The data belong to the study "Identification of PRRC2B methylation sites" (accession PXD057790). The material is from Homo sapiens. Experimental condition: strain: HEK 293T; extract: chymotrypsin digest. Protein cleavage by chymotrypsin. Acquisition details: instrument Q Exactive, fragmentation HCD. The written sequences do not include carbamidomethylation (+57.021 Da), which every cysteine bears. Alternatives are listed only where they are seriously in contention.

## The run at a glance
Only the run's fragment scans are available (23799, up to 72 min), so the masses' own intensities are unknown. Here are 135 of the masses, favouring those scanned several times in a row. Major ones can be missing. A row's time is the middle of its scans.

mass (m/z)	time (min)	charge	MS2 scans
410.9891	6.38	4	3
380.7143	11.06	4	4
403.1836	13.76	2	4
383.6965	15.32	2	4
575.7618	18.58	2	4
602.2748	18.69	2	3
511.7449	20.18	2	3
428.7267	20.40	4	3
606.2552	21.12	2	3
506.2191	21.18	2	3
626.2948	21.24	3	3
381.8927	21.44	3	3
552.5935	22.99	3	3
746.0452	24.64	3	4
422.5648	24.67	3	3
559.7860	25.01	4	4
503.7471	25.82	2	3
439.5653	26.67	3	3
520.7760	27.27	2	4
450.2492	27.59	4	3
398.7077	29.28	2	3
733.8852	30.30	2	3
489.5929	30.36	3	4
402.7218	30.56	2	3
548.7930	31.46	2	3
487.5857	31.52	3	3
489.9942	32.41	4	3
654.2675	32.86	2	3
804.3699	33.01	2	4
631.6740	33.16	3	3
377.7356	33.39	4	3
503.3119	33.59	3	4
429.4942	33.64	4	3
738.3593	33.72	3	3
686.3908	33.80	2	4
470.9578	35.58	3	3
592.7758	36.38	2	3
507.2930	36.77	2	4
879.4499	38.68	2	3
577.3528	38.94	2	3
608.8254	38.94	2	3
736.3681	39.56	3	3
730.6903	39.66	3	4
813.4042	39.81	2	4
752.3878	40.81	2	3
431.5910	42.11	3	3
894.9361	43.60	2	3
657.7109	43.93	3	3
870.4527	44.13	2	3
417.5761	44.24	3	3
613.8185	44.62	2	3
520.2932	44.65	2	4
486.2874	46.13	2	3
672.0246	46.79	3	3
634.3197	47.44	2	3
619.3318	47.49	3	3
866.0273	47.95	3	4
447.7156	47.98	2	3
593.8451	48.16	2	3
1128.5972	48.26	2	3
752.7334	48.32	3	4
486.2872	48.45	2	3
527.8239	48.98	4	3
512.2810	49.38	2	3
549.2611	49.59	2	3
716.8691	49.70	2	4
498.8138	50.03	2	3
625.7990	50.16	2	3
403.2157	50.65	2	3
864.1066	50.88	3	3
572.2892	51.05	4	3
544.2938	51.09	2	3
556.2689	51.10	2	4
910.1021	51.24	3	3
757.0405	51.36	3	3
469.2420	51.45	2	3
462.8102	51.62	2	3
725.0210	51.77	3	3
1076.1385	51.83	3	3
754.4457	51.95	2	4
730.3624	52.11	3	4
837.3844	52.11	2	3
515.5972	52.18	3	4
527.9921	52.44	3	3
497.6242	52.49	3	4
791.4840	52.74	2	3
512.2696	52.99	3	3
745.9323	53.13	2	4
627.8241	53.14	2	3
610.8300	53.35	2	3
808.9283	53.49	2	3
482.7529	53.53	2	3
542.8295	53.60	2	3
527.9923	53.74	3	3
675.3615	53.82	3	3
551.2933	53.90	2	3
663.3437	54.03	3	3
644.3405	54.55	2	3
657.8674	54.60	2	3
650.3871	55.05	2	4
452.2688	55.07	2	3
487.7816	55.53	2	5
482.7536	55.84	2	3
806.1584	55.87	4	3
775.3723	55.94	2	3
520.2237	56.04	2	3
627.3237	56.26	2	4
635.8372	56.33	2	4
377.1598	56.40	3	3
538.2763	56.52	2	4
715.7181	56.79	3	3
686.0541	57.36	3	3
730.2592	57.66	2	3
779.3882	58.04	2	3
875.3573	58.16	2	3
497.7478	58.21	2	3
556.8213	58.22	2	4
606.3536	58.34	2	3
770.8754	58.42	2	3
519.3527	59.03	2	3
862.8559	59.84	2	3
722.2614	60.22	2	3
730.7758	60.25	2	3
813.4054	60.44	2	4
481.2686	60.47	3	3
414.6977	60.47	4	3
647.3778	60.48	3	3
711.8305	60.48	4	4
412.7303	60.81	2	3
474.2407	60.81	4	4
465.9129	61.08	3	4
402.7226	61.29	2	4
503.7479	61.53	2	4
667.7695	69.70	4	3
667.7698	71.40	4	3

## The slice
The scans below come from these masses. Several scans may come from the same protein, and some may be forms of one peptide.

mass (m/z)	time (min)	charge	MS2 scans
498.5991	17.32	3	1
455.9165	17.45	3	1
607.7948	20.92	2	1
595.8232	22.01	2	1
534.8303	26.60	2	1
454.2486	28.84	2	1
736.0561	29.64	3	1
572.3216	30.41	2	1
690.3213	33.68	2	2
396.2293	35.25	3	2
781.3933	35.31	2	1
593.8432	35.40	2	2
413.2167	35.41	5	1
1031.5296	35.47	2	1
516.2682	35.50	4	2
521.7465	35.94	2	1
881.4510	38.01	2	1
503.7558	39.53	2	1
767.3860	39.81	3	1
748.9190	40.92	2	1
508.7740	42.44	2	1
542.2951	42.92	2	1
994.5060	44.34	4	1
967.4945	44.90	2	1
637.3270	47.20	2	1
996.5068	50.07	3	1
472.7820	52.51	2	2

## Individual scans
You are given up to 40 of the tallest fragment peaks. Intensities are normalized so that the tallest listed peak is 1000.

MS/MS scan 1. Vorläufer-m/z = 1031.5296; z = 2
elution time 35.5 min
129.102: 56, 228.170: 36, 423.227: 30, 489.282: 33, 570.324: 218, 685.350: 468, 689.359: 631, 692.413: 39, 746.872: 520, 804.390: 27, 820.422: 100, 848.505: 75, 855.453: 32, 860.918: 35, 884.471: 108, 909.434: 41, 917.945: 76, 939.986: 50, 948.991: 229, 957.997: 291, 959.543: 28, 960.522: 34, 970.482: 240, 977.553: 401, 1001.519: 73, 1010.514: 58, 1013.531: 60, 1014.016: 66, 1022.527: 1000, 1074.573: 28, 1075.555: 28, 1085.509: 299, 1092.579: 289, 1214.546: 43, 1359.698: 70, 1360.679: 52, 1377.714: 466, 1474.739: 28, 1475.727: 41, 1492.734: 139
Sequence: VKNLDDGIDDERLRKEF (high, 95%)
Matched peaks: 423.227 y(3) | 692.413 y(5) | 848.505 y(6) | 977.553 y(7) | 1092.579 y(8) | 1377.714 y(11) | 689.359 y(11)^2+ | 1492.734 y(12) | 746.872 y(12)^2+ | 804.390 y(13)^2+ | 917.945 y(15)^2+ | 228.170 b(2) | 570.324 b(5) | 685.350 b(6) | 855.453 b(8) | 970.482 b(9) | 1085.509 b(10) | 1214.546 b(11) | 820.422 b(14)^2+ | 884.471 b(15)^2+ | 948.991 b(16)^2+ | 959.543 y(7)-H2O | 960.522 y(7)-NH3 | 1074.573 y(8)-H2O | 1075.555 y(8)-NH3 | 1359.698 y(11)-H2O | 1360.679 y(11)-NH3 | 1474.739 y(12)-H2O | 909.434 y(15)-NH3^2+ | 939.986 b(16)-H2O^2+ | 1022.527 parent-H2O^2+

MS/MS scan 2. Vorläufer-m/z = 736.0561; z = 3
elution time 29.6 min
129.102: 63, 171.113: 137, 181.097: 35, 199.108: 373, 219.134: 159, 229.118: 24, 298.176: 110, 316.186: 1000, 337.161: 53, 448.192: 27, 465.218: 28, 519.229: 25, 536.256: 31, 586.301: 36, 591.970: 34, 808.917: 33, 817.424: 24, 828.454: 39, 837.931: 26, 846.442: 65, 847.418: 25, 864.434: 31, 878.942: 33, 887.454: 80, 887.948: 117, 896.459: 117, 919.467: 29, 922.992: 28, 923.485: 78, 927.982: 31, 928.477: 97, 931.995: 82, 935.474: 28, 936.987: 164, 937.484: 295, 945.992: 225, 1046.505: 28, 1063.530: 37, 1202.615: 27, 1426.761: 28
Sequence: QAHQAKEAAQKAVNSATGVPTV (high, 90%)
Matched peaks: 219.134 y(2) | 316.186 y(3) | 337.161 b(3) | 465.218 b(4) | 536.256 b(5) | 864.434 b(8) | 935.474 b(9) | 1063.530 b(10) | 817.424 b(16)^2+ | 896.459 b(18)^2+ | 945.992 b(19)^2+ | 298.176 y(3)-H2O | 448.192 b(4)-NH3 | 519.229 b(5)-NH3 | 1046.505 b(10)-NH3 | 808.917 b(16)-NH3^2+ | 887.454 b(18)-H2O^2+ | 887.948 b(18)-NH3^2+ | 936.987 b(19)-H2O^2+ | 937.484 b(19)-NH3^2+ | 171.113 int. AV | 181.097 int. PT-H2O | 199.108 int. PT

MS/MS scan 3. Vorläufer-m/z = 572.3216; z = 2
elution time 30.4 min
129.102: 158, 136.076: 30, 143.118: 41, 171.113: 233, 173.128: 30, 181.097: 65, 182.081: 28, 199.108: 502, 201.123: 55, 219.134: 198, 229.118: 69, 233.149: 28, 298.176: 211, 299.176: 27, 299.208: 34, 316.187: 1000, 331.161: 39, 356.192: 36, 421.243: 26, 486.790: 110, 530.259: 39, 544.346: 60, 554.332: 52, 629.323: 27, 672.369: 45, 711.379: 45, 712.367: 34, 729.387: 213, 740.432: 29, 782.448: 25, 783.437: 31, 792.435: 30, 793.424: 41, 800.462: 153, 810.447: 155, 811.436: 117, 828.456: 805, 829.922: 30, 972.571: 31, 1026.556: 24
Sequence: KAVNSATGVPTV (very high, 99%)
Matched peaks: 219.134 y(2) | 316.187 y(3) | 299.208 b(3) | 672.369 b(7) | 729.387 b(8) | 828.456 b(9) | 1026.556 b(11) | 201.123 y(2)-H2O | 298.176 y(3)-H2O | 711.379 b(8)-H2O | 712.367 b(8)-NH3 | 356.192 b(8)-H2O^2+ | 810.447 b(9)-H2O | 811.436 b(9)-NH3 | 800.462 a(9) | 143.118 int. AV-CO | 171.113 int. AV | 181.097 int. PT-H2O | 199.108 int. PT

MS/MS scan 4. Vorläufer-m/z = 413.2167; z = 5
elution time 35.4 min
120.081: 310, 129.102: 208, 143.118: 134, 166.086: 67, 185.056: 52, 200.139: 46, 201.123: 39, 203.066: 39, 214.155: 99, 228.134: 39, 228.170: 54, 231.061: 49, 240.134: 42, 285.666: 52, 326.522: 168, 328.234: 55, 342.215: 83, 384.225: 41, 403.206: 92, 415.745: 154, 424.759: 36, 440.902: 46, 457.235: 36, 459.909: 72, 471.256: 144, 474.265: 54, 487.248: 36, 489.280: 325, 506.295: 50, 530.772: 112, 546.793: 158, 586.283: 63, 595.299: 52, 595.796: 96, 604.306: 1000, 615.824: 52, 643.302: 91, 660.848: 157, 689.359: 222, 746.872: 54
Same neutral mass as scan 1, at another charge and at about the same time. Recurring here: scan 1's b(2), y(11)^2+ and y(12)^2+.
Sequence: VKNLDDGIDDERLRKEF (very high, 99%)
Matched peaks: 166.086 y(1) | 424.759 y(6)^2+ | 489.280 y(7)^2+ | 326.522 y(7)^3+ | 546.793 y(8)^2+ | 604.306 y(9)^2+ | 403.206 y(9)^3+ | 660.848 y(10)^2+ | 440.902 y(10)^3+ | 689.359 y(11)^2+ | 459.909 y(11)^3+ | 746.872 y(12)^2+ | 228.170 b(2) | 342.215 b(3) | 285.666 b(5)^2+ | 595.299 y(9)-H2O^2+ | 595.796 y(9)-NH3^2+ | 200.139 int. NL-CO | 203.066 int. DD-CO | 228.134 int. NL | 231.061 int. DD | 471.256 int. KNLD | 120.081 imm(F)

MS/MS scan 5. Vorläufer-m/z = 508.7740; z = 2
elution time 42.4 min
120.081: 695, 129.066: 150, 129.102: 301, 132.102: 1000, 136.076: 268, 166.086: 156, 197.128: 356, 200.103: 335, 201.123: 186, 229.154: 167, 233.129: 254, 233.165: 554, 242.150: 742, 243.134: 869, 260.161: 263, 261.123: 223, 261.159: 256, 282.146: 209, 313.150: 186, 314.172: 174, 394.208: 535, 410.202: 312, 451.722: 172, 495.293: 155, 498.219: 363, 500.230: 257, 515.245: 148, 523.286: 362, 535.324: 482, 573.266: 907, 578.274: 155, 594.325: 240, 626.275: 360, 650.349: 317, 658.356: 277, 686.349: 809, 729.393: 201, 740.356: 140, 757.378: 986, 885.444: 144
Sequence: YPPSQIAQL (high, 95%)
Matched peaks: 132.102 y(1) | 260.161 y(2) | 261.123 b(2) | 573.266 b(5) | 686.349 b(6) | 885.444 b(8) | 242.150 y(2)-H2O | 243.134 y(2)-NH3 | 314.172 y(3)-NH3 | 740.356 b(7)-NH3 | 233.129 a(2) | 658.356 a(6) | 200.103 int. AQ | 282.146 int. PPS | 313.150 int. PSQ | 410.202 int. PPSQ | 523.286 int. PPSQI | 594.325 int. PPSQIA | 136.076 imm(Y)

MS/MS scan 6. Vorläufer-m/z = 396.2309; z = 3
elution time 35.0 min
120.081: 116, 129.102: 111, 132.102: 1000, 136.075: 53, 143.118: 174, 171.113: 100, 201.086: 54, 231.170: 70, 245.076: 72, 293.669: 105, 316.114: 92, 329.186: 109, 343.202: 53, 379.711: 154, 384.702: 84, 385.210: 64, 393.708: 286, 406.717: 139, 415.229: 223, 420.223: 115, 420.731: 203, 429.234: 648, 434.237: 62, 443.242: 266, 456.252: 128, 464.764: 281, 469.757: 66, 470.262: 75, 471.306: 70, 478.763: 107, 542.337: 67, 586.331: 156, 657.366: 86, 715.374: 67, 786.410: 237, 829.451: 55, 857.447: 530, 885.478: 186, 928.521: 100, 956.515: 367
Sequence: RSKVDEAVAVL (very high, 99%)
Matched peaks: 132.102 y(1) | 231.170 y(2) | 471.306 b(4) | 586.331 b(5) | 293.669 b(5)^2+ | 715.374 b(6) | 786.410 b(7) | 393.708 b(7)^2+ | 885.478 b(8) | 443.242 b(8)^2+ | 956.515 b(9) | 478.763 b(9)^2+ | 384.702 b(7)-H2O^2+ | 434.237 b(8)-H2O^2+ | 469.757 b(9)-H2O^2+ | 928.521 a(9) | 143.118 int. AV-CO | 171.113 int. AV | 201.086 int. EA | 245.076 int. DE | 316.114 int. DEA | 470.262 b(9)-H2O^2+ isotope

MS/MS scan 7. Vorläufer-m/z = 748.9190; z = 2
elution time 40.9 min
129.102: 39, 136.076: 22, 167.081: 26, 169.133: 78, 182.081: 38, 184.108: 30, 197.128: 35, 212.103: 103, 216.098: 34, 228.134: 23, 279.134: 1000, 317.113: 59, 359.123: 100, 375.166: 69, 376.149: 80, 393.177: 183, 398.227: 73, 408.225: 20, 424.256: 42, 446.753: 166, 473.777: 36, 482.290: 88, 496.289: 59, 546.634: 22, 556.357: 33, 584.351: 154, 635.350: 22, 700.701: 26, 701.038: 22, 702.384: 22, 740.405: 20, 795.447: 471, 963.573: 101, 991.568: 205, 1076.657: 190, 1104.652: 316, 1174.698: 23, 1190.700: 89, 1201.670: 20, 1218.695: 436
Sequence: ASVRAVPNPVINPY (high, 90%)
Matched peaks: 182.081 y(1) | 279.134 y(2) | 393.177 y(3) | 702.384 y(6) | 584.351 b(6) | 795.447 b(8) | 398.227 b(8)^2+ | 446.753 b(9)^2+ | 991.568 b(10) | 496.289 b(10)^2+ | 1104.652 b(11) | 1218.695 b(12) | 375.166 y(3)-H2O | 376.149 y(3)-NH3 | 1201.670 b(12)-NH3 | 556.357 a(6) | 963.573 a(10) | 1076.657 a(11) | 1190.700 a(12) | 740.405 parent-NH3^2+ | 169.133 int. VP-CO | 184.108 int. PN-CO | 197.128 int. VP | 212.103 int. PN | 228.134 int. IN | 408.225 int. VPNP | 424.256 int. NPVI | 635.350 int. PNPVIN | 136.076 imm(Y)

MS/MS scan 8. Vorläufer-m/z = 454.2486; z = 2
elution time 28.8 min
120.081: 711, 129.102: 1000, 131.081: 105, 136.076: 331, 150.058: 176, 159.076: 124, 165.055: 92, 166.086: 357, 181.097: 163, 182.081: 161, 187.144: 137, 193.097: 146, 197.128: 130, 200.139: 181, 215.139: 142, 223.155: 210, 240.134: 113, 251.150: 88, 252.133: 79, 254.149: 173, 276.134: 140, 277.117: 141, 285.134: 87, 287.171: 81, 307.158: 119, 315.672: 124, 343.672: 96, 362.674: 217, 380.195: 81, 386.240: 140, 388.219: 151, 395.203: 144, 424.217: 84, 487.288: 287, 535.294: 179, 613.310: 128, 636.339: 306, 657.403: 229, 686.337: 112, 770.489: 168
Sequence: GTITSAKVM (high, 90%)
Matched peaks: 150.058 y(1) | 535.294 y(5) | 636.339 y(6) | 159.076 b(2) | 254.149 b(3)-H2O | 131.081 a(2)

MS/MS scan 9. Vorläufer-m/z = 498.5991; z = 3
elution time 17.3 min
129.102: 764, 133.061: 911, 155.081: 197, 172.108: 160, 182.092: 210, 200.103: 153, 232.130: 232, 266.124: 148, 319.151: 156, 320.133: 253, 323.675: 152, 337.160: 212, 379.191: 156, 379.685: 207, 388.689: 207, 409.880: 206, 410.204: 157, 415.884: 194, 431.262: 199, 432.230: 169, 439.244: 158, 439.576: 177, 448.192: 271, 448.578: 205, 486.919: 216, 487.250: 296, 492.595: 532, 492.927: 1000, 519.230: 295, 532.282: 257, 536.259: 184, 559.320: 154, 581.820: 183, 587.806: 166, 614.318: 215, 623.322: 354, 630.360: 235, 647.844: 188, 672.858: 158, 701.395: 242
Sequence: QAHQAKEAAQKAVN (very high, 99%)
Matched peaks: 133.061 y(1) | 232.130 y(2) | 431.262 y(4) | 559.320 y(5) | 630.360 y(6) | 701.395 y(7) | 647.844 y(12)^2+ | 200.103 b(2) | 337.160 b(3) | 536.259 b(5) | 182.092 b(2)-H2O | 319.151 b(3)-H2O | 320.133 b(3)-NH3 | 448.192 b(4)-NH3 | 519.230 b(5)-NH3 | 323.675 b(6)-H2O^2+ | 388.689 b(7)-NH3^2+ | 587.806 b(11)-NH3^2+ | 623.322 b(12)-NH3^2+ | 672.858 b(13)-NH3^2+ | 172.108 a(2) | 492.595 parent-H2O^3+ | 492.927 parent-NH3^3+ | 266.124 int. HQ

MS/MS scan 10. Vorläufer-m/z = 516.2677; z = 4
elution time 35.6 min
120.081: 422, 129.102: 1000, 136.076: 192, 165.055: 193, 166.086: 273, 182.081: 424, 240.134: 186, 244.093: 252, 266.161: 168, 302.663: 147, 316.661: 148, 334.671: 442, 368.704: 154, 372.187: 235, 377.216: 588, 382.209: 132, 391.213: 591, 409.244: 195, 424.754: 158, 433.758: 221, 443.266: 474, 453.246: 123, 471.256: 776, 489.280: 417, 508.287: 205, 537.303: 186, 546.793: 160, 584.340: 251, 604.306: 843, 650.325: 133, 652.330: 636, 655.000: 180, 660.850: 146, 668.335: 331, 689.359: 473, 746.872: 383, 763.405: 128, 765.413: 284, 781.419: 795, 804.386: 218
The same neutral mass as scan 1, in a different charge state and at about the same time. Recurring here: that scan's y(11)^2+, y(12)^2+ and y(13)^2+.
Sequence: VKNLDDGIDDERLRKEF (very high, 99%)
Matched peaks: 166.086 y(1) | 424.754 y(6)^2+ | 489.280 y(7)^2+ | 546.793 y(8)^2+ | 604.306 y(9)^2+ | 660.850 y(10)^2+ | 689.359 y(11)^2+ | 746.872 y(12)^2+ | 804.386 y(13)^2+ | 655.000 y(16)^3+ | 652.330 y(10)-NH3^2+ | 471.256 int. KNLD | 120.081 imm(F)

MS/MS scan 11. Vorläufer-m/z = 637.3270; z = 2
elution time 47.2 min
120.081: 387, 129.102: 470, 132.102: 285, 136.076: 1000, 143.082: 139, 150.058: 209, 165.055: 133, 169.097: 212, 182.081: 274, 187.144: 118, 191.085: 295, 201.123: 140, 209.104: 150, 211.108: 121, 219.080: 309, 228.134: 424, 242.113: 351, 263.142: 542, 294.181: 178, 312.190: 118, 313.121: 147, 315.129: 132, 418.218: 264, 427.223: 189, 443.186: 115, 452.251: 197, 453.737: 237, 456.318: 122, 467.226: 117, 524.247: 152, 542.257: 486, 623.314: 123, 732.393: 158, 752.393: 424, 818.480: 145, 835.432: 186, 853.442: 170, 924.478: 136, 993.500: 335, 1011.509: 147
Sequence: VQGQEPLTASML (very high, 99%)
Matched peaks: 132.102 y(1) | 263.142 y(2) | 732.393 y(7) | 228.134 b(2) | 542.257 b(5) | 752.393 b(7) | 853.442 b(8) | 924.478 b(9) | 1011.509 b(10) | 211.108 b(2)-NH3 | 524.247 b(5)-H2O | 835.432 b(8)-H2O | 993.500 b(10)-H2O | 294.181 int. PLT-H2O | 312.190 int. PLT | 315.129 int. GQE | 443.186 int. QGQE

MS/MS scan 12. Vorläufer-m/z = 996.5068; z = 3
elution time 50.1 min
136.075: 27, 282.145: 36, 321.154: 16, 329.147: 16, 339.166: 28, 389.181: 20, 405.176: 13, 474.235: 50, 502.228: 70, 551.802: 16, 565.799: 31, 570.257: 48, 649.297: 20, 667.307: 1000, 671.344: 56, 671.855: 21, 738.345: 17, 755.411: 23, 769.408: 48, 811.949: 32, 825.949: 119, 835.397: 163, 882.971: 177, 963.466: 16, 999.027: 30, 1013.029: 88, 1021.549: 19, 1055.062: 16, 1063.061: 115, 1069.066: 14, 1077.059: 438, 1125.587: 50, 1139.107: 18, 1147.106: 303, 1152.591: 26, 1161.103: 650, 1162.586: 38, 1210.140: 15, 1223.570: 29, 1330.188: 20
Sequence: MQRMASVRAVPNPVINPYQPAPPSGYF (high, 90%)
Matched peaks: 329.147 y(2) | 570.257 y(5) | 667.307 y(6) | 738.345 y(7) | 835.397 y(8) | 963.466 y(9) | 1223.570 y(11) | 565.799 b(10)^2+ | 671.344 b(12)^2+ | 769.408 b(14)^2+ | 825.949 b(15)^2+ | 882.971 b(16)^2+ | 1013.029 b(18)^2+ | 1077.059 b(19)^2+ | 1125.587 b(20)^2+ | 1161.103 b(21)^2+ | 1330.188 b(25)^2+ | 649.297 y(6)-H2O | 1152.591 b(21)-NH3^2+ | 282.145 int. PPS | 339.166 int. PPSG | 389.181 int. PYQ | 405.176 int. PSGY | 502.228 int. PPSGY | 136.075 imm(Y)

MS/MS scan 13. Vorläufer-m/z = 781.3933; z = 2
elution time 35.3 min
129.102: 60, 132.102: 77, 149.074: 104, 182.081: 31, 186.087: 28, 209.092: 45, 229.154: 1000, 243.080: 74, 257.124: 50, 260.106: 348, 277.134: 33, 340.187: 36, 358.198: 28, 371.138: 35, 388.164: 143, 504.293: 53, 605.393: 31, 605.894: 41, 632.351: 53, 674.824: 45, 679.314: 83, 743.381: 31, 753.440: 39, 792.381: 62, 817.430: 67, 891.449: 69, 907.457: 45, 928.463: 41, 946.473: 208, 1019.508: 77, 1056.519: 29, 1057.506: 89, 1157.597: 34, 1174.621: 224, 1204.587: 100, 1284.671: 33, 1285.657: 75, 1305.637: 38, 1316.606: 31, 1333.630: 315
Sequence: MQQPAVHVQGQEPL (very high, 99%)
Matched peaks: 132.102 y(1) | 229.154 y(2) | 358.198 y(3) | 907.457 y(8) | 1174.621 y(11) | 260.106 b(2) | 388.164 b(3) | 792.381 b(7) | 891.449 b(8) | 1019.508 b(9) | 1204.587 b(11) | 1333.630 b(12) | 340.187 y(3)-H2O | 1157.597 y(11)-NH3 | 1284.671 y(12)-H2O | 1285.657 y(12)-NH3 | 243.080 b(2)-NH3 | 371.138 b(3)-NH3 | 1316.606 b(12)-NH3 | 1305.637 a(12) | 186.087 int. QG | 257.124 int. QQ | 504.293 int. PAVHV | 632.351 int. PAVHVQ

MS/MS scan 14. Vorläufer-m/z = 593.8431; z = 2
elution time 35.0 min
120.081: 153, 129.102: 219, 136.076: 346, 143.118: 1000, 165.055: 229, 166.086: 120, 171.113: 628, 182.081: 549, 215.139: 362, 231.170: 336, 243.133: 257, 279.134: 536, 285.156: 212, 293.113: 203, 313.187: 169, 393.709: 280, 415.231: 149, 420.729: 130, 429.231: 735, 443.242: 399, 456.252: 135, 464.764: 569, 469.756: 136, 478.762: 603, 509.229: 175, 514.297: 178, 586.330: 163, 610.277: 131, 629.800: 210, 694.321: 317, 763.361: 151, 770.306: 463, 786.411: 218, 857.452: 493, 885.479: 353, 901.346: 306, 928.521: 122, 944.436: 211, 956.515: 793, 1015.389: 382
Same neutral mass as scan 6, at another charge and at about the same time. The peaks in common include scan 6's b(5), b(7), b(7)^2+, b(8), b(8)^2+, b(9), b(9)^2+ and y(2).
Sequence: RSKVDEAVAVL (high, 90%)
Matched peaks: 231.170 y(2) | 586.330 b(5) | 786.411 b(7) | 393.709 b(7)^2+ | 885.479 b(8) | 443.242 b(8)^2+ | 956.515 b(9) | 478.762 b(9)^2+ | 285.156 b(5)-NH3^2+ | 469.756 b(9)-H2O^2+ | 928.521 a(9)

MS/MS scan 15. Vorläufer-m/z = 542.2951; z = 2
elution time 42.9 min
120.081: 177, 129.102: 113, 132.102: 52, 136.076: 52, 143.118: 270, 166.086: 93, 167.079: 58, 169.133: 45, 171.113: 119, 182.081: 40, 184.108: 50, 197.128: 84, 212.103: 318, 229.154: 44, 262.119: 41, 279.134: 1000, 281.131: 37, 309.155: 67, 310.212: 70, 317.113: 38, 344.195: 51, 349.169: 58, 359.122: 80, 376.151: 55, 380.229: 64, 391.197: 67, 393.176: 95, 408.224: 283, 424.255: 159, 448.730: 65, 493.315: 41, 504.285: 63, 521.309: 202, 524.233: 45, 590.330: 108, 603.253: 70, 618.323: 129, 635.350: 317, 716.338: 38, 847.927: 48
Relative to scan 7, the neutral mass is about 413.25 Da lighter. Recurring here: that scan's y(1), y(2) and y(3).
Sequence: AVPNPVINPY (moderate, 75%)
Matched peaks: 182.081 y(1) | 279.134 y(2) | 393.176 y(3) | 171.113 b(2) | 376.151 y(3)-NH3 | 143.118 a(2) | 309.155 int. PNP | 310.212 int. PVI | 408.224 int. VPNP | 424.255 int. NPVI | 521.309 int. PNPVI | 635.350 int. PNPVIN | 136.076 imm(Y)

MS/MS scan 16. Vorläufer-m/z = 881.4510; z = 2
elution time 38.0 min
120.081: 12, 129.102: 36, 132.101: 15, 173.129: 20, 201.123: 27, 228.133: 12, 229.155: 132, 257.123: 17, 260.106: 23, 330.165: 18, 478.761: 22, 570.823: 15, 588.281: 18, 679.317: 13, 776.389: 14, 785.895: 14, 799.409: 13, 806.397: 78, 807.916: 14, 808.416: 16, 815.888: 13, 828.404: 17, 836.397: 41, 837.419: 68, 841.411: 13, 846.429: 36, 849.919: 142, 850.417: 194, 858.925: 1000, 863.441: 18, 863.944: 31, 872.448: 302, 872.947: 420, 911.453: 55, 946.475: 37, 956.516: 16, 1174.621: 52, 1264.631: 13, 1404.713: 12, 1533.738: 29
Relative to scan 13, this peptide measures about 200.12 Da heavier. The peaks in common include that scan's y(1), y(2) and y(11). Moved by the same mass: that scan's b(3) to 588.281 (b(5) here), b(11) to 1404.713 (b(13) here), b(12) to 1533.738 (b(14) here).
Sequence: VTMQQPAVHVQGQEPL (moderate, 80%)
Matched peaks: 132.101 y(1) | 229.155 y(2) | 1174.621 y(11) | 201.123 b(2) | 588.281 b(5) | 1404.713 b(13) | 1533.738 b(14) | 837.419 b(8)-H2O | 173.129 a(2) | 872.448 parent-H2O^2+ | 872.947 parent-NH3^2+

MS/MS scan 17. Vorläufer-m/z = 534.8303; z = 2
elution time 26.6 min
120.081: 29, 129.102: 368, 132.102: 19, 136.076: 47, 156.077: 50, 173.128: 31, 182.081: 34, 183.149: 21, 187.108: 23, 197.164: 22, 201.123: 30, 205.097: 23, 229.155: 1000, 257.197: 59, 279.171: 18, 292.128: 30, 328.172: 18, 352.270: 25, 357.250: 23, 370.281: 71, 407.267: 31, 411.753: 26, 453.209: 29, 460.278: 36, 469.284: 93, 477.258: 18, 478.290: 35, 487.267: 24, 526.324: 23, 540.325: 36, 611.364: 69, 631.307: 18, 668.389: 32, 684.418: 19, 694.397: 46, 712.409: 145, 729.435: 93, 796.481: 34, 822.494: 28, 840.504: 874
Sequence: NGRIVATKPL (very high, 99%)
Matched peaks: 132.102 y(1) | 229.155 y(2) | 357.250 y(3) | 328.172 b(3) | 540.325 b(5) | 611.364 b(6) | 712.409 b(7) | 840.504 b(8) | 469.284 b(9)^2+ | 694.397 b(7)-H2O | 822.494 b(8)-H2O | 411.753 b(8)-H2O^2+ | 460.278 b(9)-H2O^2+ | 684.418 a(7)

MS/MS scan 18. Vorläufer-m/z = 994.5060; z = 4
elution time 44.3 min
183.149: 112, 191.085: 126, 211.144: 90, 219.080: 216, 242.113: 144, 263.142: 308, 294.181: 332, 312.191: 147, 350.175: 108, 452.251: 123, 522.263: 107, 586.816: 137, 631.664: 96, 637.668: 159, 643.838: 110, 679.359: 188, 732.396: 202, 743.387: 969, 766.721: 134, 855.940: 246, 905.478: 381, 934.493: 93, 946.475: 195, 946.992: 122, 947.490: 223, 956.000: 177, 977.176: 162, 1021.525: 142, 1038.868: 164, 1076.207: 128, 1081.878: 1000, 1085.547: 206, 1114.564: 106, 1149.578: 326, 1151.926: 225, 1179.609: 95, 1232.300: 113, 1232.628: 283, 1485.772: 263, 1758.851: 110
Sequence: AAGVRNPQQHLNAQPQVTMQQPAVHVQGQEPLTASML (high, 90%)
Matched peaks: 263.142 y(2) | 350.175 y(3) | 522.263 y(5) | 732.396 y(7) | 586.816 b(11)^2+ | 643.838 b(12)^2+ | 679.359 b(13)^2+ | 1485.772 b(14) | 743.387 b(14)^2+ | 855.940 b(16)^2+ | 905.478 b(17)^2+ | 956.000 b(18)^2+ | 637.668 b(18)^3+ | 1021.525 b(19)^2+ | 1085.547 b(20)^2+ | 1149.578 b(21)^2+ | 766.721 b(21)^3+ | 934.493 b(26)^3+ | 977.176 b(27)^3+ | 1038.868 b(29)^3+ | 1081.878 b(30)^3+ | 1151.926 b(32)^3+ | 946.992 b(18)-H2O^2+ | 947.490 b(18)-NH3^2+ | 183.149 int. PL-CO | 191.085 int. SM-CO | 211.144 int. PL | 219.080 int. SM | 294.181 int. PLT-H2O | 312.191 int. PLT

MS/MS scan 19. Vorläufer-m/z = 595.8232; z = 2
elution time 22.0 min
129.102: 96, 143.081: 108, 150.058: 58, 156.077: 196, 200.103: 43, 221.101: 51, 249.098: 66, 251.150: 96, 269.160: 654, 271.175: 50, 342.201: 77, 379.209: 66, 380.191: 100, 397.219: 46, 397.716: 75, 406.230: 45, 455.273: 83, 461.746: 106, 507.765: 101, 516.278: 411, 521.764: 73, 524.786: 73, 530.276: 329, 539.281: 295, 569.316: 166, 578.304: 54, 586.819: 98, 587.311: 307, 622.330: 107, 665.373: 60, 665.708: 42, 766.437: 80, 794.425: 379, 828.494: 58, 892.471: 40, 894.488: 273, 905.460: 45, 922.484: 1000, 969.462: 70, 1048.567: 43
Sequence: AAGVRNPQQHL (very high, 99%)
Matched peaks: 269.160 y(2) | 397.219 y(3) | 622.330 y(5) | 892.471 y(7) | 1048.567 y(9) | 524.786 y(9)^2+ | 143.081 b(2) | 200.103 b(3) | 455.273 b(5) | 569.316 b(6) | 794.425 b(8) | 397.716 b(8)^2+ | 922.484 b(9) | 461.746 b(9)^2+ | 530.276 b(10)^2+ | 251.150 y(2)-H2O | 379.209 y(3)-H2O | 380.191 y(3)-NH3 | 516.278 y(9)-NH3^2+ | 905.460 b(9)-NH3 | 521.764 b(10)-NH3^2+ | 894.488 a(9) | 586.819 parent-H2O^2+ | 587.311 parent-NH3^2+

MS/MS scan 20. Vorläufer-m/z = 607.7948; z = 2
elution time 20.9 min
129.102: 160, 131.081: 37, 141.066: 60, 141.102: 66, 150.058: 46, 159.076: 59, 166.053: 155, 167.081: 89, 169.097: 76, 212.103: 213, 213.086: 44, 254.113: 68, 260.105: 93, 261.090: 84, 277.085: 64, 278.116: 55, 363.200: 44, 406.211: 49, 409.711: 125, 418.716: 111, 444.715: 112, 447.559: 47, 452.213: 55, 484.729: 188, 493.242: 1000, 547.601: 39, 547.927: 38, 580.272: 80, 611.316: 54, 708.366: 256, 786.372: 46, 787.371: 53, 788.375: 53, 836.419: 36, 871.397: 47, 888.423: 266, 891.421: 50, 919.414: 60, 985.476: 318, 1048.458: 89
Sequence: ASAPPQEQKQM (very high, 99%)
Matched peaks: 150.058 y(1) | 278.116 y(2) | 406.211 y(3) | 888.423 y(7) | 444.715 y(7)^2+ | 985.476 y(8) | 493.242 y(8)^2+ | 159.076 b(2) | 260.105 y(2)-H2O | 261.090 y(2)-NH3 | 871.397 y(7)-NH3 | 484.729 y(8)-NH3^2+ | 141.066 b(2)-H2O | 212.103 b(3)-H2O | 131.081 a(2) | 141.102 int. AP-CO | 169.097 int. AP | 452.213 int. PPQE | 580.272 int. PPQEQ | 611.316 int. PQEQK | 708.366 int. PPQEQK

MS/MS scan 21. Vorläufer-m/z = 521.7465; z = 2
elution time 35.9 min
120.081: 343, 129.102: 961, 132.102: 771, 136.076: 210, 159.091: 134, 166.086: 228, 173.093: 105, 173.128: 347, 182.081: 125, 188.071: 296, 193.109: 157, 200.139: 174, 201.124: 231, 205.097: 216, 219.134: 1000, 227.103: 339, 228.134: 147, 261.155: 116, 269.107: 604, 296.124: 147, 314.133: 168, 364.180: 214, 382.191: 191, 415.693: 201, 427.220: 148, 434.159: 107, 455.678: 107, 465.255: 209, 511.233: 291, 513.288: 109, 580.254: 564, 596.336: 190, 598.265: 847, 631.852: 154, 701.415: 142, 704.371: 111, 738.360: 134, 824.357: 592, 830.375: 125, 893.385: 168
Sequence: HMLESPESL (very high, 99%)
Matched peaks: 132.102 y(1) | 219.134 y(2) | 269.107 b(2) | 382.191 b(3) | 511.233 b(4) | 598.265 b(5) | 824.357 b(7) | 201.124 y(2)-H2O | 427.220 y(4)-H2O | 364.180 b(3)-H2O | 580.254 b(5)-H2O | 893.385 b(8)-H2O | 227.103 int. PE | 296.124 int. ESP-H2O | 314.133 int. ESP

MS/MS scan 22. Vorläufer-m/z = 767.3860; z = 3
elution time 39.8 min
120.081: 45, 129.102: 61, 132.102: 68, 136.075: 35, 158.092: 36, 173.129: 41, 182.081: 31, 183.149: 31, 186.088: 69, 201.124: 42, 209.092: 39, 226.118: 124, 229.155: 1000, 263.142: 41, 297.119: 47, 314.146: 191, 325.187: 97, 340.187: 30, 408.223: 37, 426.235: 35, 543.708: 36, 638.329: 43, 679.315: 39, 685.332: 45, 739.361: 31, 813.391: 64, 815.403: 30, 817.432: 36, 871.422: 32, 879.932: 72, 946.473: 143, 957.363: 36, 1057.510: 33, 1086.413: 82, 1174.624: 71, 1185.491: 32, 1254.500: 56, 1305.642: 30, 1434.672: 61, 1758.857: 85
Against scan 13, this peptide measures about 738.36 Da heavier. The peaks in common include that scan's y(1), y(2) and y(11).
Sequence: NAQPQVTMQQPAVHVQGQEPL (high, 90%)
Matched peaks: 132.102 y(1) | 229.155 y(2) | 1174.624 y(11) | 186.088 b(2) | 314.146 b(3) | 638.329 b(6) | 815.403 b(15)^2+ | 340.187 y(3)-H2O | 297.119 b(3)-NH3 | 158.092 a(2) | 173.129 int. VT-CO | 201.124 int. VT | 226.118 int. QP | 325.187 int. PQV | 426.235 int. PQVT | 685.332 int. PQVTMQ

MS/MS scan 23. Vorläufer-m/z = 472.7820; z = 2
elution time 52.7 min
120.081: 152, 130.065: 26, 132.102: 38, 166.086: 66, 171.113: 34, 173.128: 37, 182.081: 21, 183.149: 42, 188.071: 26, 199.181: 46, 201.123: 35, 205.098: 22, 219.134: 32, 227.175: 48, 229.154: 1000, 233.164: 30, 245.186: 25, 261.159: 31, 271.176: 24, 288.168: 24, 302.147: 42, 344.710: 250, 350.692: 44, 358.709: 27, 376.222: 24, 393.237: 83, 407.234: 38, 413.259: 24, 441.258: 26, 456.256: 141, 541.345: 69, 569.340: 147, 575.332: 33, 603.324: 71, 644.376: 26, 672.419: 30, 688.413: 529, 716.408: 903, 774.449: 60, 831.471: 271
Sequence: LGERLFPL (very high, 99%)
Matched peaks: 132.102 y(1) | 229.154 y(2) | 376.222 y(3) | 774.449 y(6) | 831.471 y(7) | 171.113 b(2) | 456.256 b(4) | 569.340 b(5) | 716.408 b(6) | 358.709 b(6)^2+ | 407.234 b(7)^2+ | 541.345 a(5) | 688.413 a(6) | 233.164 int. LF-CO | 261.159 int. LF | 120.081 imm(F)

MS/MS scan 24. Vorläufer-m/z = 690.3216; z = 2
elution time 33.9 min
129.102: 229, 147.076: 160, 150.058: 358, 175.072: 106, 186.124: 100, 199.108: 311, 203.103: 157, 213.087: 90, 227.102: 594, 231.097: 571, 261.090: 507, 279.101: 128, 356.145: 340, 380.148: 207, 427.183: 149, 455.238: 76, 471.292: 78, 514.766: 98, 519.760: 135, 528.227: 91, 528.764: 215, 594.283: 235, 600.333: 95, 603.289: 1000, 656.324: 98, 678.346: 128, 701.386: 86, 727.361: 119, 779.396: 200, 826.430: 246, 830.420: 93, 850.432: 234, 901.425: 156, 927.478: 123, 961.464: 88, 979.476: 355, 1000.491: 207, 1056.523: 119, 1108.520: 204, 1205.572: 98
Sequence: SSPEEATKAVTEM (very high, 99%)
Matched peaks: 150.058 y(1) | 279.101 y(2) | 380.148 y(3) | 678.346 y(6) | 779.396 y(7) | 850.432 y(8) | 979.476 y(9) | 1108.520 y(10) | 1205.572 y(11) | 603.289 y(11)^2+ | 175.072 b(2) | 901.425 b(9) | 1000.491 b(10) | 261.090 y(2)-H2O | 961.464 y(9)-H2O | 594.283 y(11)-H2O^2+ | 147.076 a(2) | 199.108 int. PE-CO | 203.103 int. TE-CO | 213.087 int. TE-H2O | 227.102 int. PE | 231.097 int. TE | 356.145 int. PEE | 427.183 int. PEEA | 528.227 int. PEEAT | 656.324 int. PEEATK

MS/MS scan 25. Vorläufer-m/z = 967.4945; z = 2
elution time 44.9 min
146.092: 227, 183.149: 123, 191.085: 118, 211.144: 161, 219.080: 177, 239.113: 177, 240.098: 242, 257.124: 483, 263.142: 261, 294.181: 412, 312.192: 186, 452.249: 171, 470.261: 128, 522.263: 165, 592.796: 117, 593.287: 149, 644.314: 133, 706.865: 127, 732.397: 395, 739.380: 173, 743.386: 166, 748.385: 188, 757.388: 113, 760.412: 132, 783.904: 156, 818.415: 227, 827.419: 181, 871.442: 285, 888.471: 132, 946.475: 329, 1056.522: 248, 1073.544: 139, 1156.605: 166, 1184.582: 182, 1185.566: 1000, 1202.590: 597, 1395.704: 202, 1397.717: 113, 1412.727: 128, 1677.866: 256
Relative to scan 11, this peptide measures about 660.34 Da heavier. The peaks in common include that scan's y(2) and y(7). Shifted by that mass: scan 11's b(2) to 888.471 (b(8) here), b(5) to 1202.590 (b(11) here), b(7) to 1412.727 (b(13) here).
Sequence: QQPAVHVQGQEPLTASML (high, 90%)
Matched peaks: 263.142 y(2) | 522.263 y(5) | 732.397 y(7) | 1677.866 y(16) | 257.124 b(2) | 760.412 b(7) | 888.471 b(8) | 1073.544 b(10) | 1202.590 b(11) | 1412.727 b(13) | 706.865 b(13)^2+ | 757.388 b(14)^2+ | 239.113 b(2)-H2O | 240.098 b(2)-NH3 | 644.314 b(6)-NH3 | 743.386 b(7)-NH3 | 871.442 b(8)-NH3 | 1056.522 b(10)-NH3 | 1184.582 b(11)-H2O | 1185.566 b(11)-NH3 | 592.796 b(11)-H2O^2+ | 593.287 b(11)-NH3^2+ | 1395.704 b(13)-NH3 | 748.385 b(14)-H2O^2+ | 783.904 b(15)-H2O^2+ | 827.419 b(16)-H2O^2+ | 183.149 int. PL-CO | 191.085 int. SM-CO | 211.144 int. PL | 219.080 int. SM | 294.181 int. PLT-H2O | 312.192 int. PLT | 470.261 int. PLTAS

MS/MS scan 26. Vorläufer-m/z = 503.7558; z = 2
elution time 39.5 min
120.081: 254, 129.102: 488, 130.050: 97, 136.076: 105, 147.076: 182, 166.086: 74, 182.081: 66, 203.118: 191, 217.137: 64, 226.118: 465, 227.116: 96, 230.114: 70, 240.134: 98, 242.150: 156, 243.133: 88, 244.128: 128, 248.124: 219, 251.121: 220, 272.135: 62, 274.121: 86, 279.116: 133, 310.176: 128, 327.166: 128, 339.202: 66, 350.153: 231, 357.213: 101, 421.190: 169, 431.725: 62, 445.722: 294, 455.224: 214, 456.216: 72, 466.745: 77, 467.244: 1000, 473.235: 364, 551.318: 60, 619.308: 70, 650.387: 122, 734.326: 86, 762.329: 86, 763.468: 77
Sequence: FMAAIPQTQ (very high, 99%)
Matched peaks: 147.076 y(1) | 248.124 y(2) | 473.235 y(4) | 279.116 b(2) | 350.153 b(3) | 421.190 b(4) | 130.050 y(1)-NH3 | 230.114 y(2)-H2O | 455.224 y(4)-H2O | 251.121 a(2) | 274.121 int. MAA | 327.166 int. PQT | 339.202 int. IPQ | 120.081 imm(F)

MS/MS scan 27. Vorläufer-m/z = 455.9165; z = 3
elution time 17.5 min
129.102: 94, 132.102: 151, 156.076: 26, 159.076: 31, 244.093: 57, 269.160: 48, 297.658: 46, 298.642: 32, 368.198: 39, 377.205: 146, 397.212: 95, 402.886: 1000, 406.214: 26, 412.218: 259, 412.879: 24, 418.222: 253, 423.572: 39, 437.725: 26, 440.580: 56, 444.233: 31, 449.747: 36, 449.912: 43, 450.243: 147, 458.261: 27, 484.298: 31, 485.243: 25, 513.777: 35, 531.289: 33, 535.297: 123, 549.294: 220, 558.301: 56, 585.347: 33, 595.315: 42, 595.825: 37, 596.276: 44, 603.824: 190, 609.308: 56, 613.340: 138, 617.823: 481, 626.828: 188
Sequence: AQRKEERQAHL (very high, 99%)
Matched peaks: 132.102 y(1) | 269.160 y(2) | 377.205 y(6)^2+ | 484.298 b(4) | 613.340 b(5) | 449.747 b(7)^2+ | 513.777 b(8)^2+ | 549.294 b(9)^2+ | 617.823 b(10)^2+ | 368.198 y(6)-H2O^2+ | 609.308 b(10)-NH3^2+ | 585.347 a(5) | 449.912 parent-H2O^3+ | 450.243 parent-NH3^3+ | 485.243 int. ERQA

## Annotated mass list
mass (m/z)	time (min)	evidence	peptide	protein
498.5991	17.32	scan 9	QAHQAKEAAQKAVN	PABPC1
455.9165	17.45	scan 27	AQRKEERQAHL	PABPC1
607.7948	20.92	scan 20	ASAPPQEQKQM	PABPC1
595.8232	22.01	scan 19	AAGVRNPQQHL	PABPC1
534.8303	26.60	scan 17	NGRIVATKPL	PABPC1 (or a close relative)
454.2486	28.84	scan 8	GTITSAKVM	PABPC1 (or a close relative)
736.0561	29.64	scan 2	QAHQAKEAAQKAVNSATGVPTV	PABPC1
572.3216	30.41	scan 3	KAVNSATGVPTV	PABPC1 (or a close relative)
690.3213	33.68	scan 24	SSPEEATKAVTEM	PABPC1 (or a close relative)
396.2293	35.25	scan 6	RSKVDEAVAVL	PABPC1 (or a close relative)
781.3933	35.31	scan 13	MQQPAVHVQGQEPL	PABPC1
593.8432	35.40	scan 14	RSKVDEAVAVL	PABPC1 (or a close relative)
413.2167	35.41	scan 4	VKNLDDGIDDERLRKEF	PABPC1
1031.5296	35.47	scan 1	VKNLDDGIDDERLRKEF	PABPC1
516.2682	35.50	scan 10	VKNLDDGIDDERLRKEF	PABPC1
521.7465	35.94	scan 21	HMLESPESL	PABPC1 (or a close relative)
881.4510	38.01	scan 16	VTMQQPAVHVQGQEPL (uncertain)	PABPC1, if the peptide is right
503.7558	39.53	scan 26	FMAAIPQTQ	PABPC1
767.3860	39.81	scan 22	NAQPQVTMQQPAVHVQGQEPL	PABPC1
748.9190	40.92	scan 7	ASVRAVPNPVINPY	PABPC1
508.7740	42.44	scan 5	YPPSQIAQL	PABPC1
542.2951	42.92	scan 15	AVPNPVINPY (uncertain)	PABPC1, if the peptide is right
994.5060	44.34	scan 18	AAGVRNPQQHLNAQPQVTMQQPAVHVQGQEPLTASML	PABPC1
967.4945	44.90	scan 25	QQPAVHVQGQEPLTASML	PABPC1
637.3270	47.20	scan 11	VQGQEPLTASML	PABPC1 (or a close relative)
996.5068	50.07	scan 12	MQRMASVRAVPNPVINPYQPAPPSGYF	PABPC1
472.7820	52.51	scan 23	LGERLFPL	PABPC1 (or a close relative)

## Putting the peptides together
- Scans 1, 2, 3, 4, 5, 6, 7, 8, 9, 10, 11, 12, 13, 14, 17, 18, 19, 20, 21, 22, 23, 24, 25, 26 and 27: 22 peptides of Polyadenylate-binding protein 1 (PABPC1, P11940). These scans cover residues 298-314, 318-326, 341-363, 368-378, 383-417, 423-431, 514-569 and 595-636 of its 636 residues. 8 of the peptides could also come from a close relative. Scans 15 and 16 may belong here too.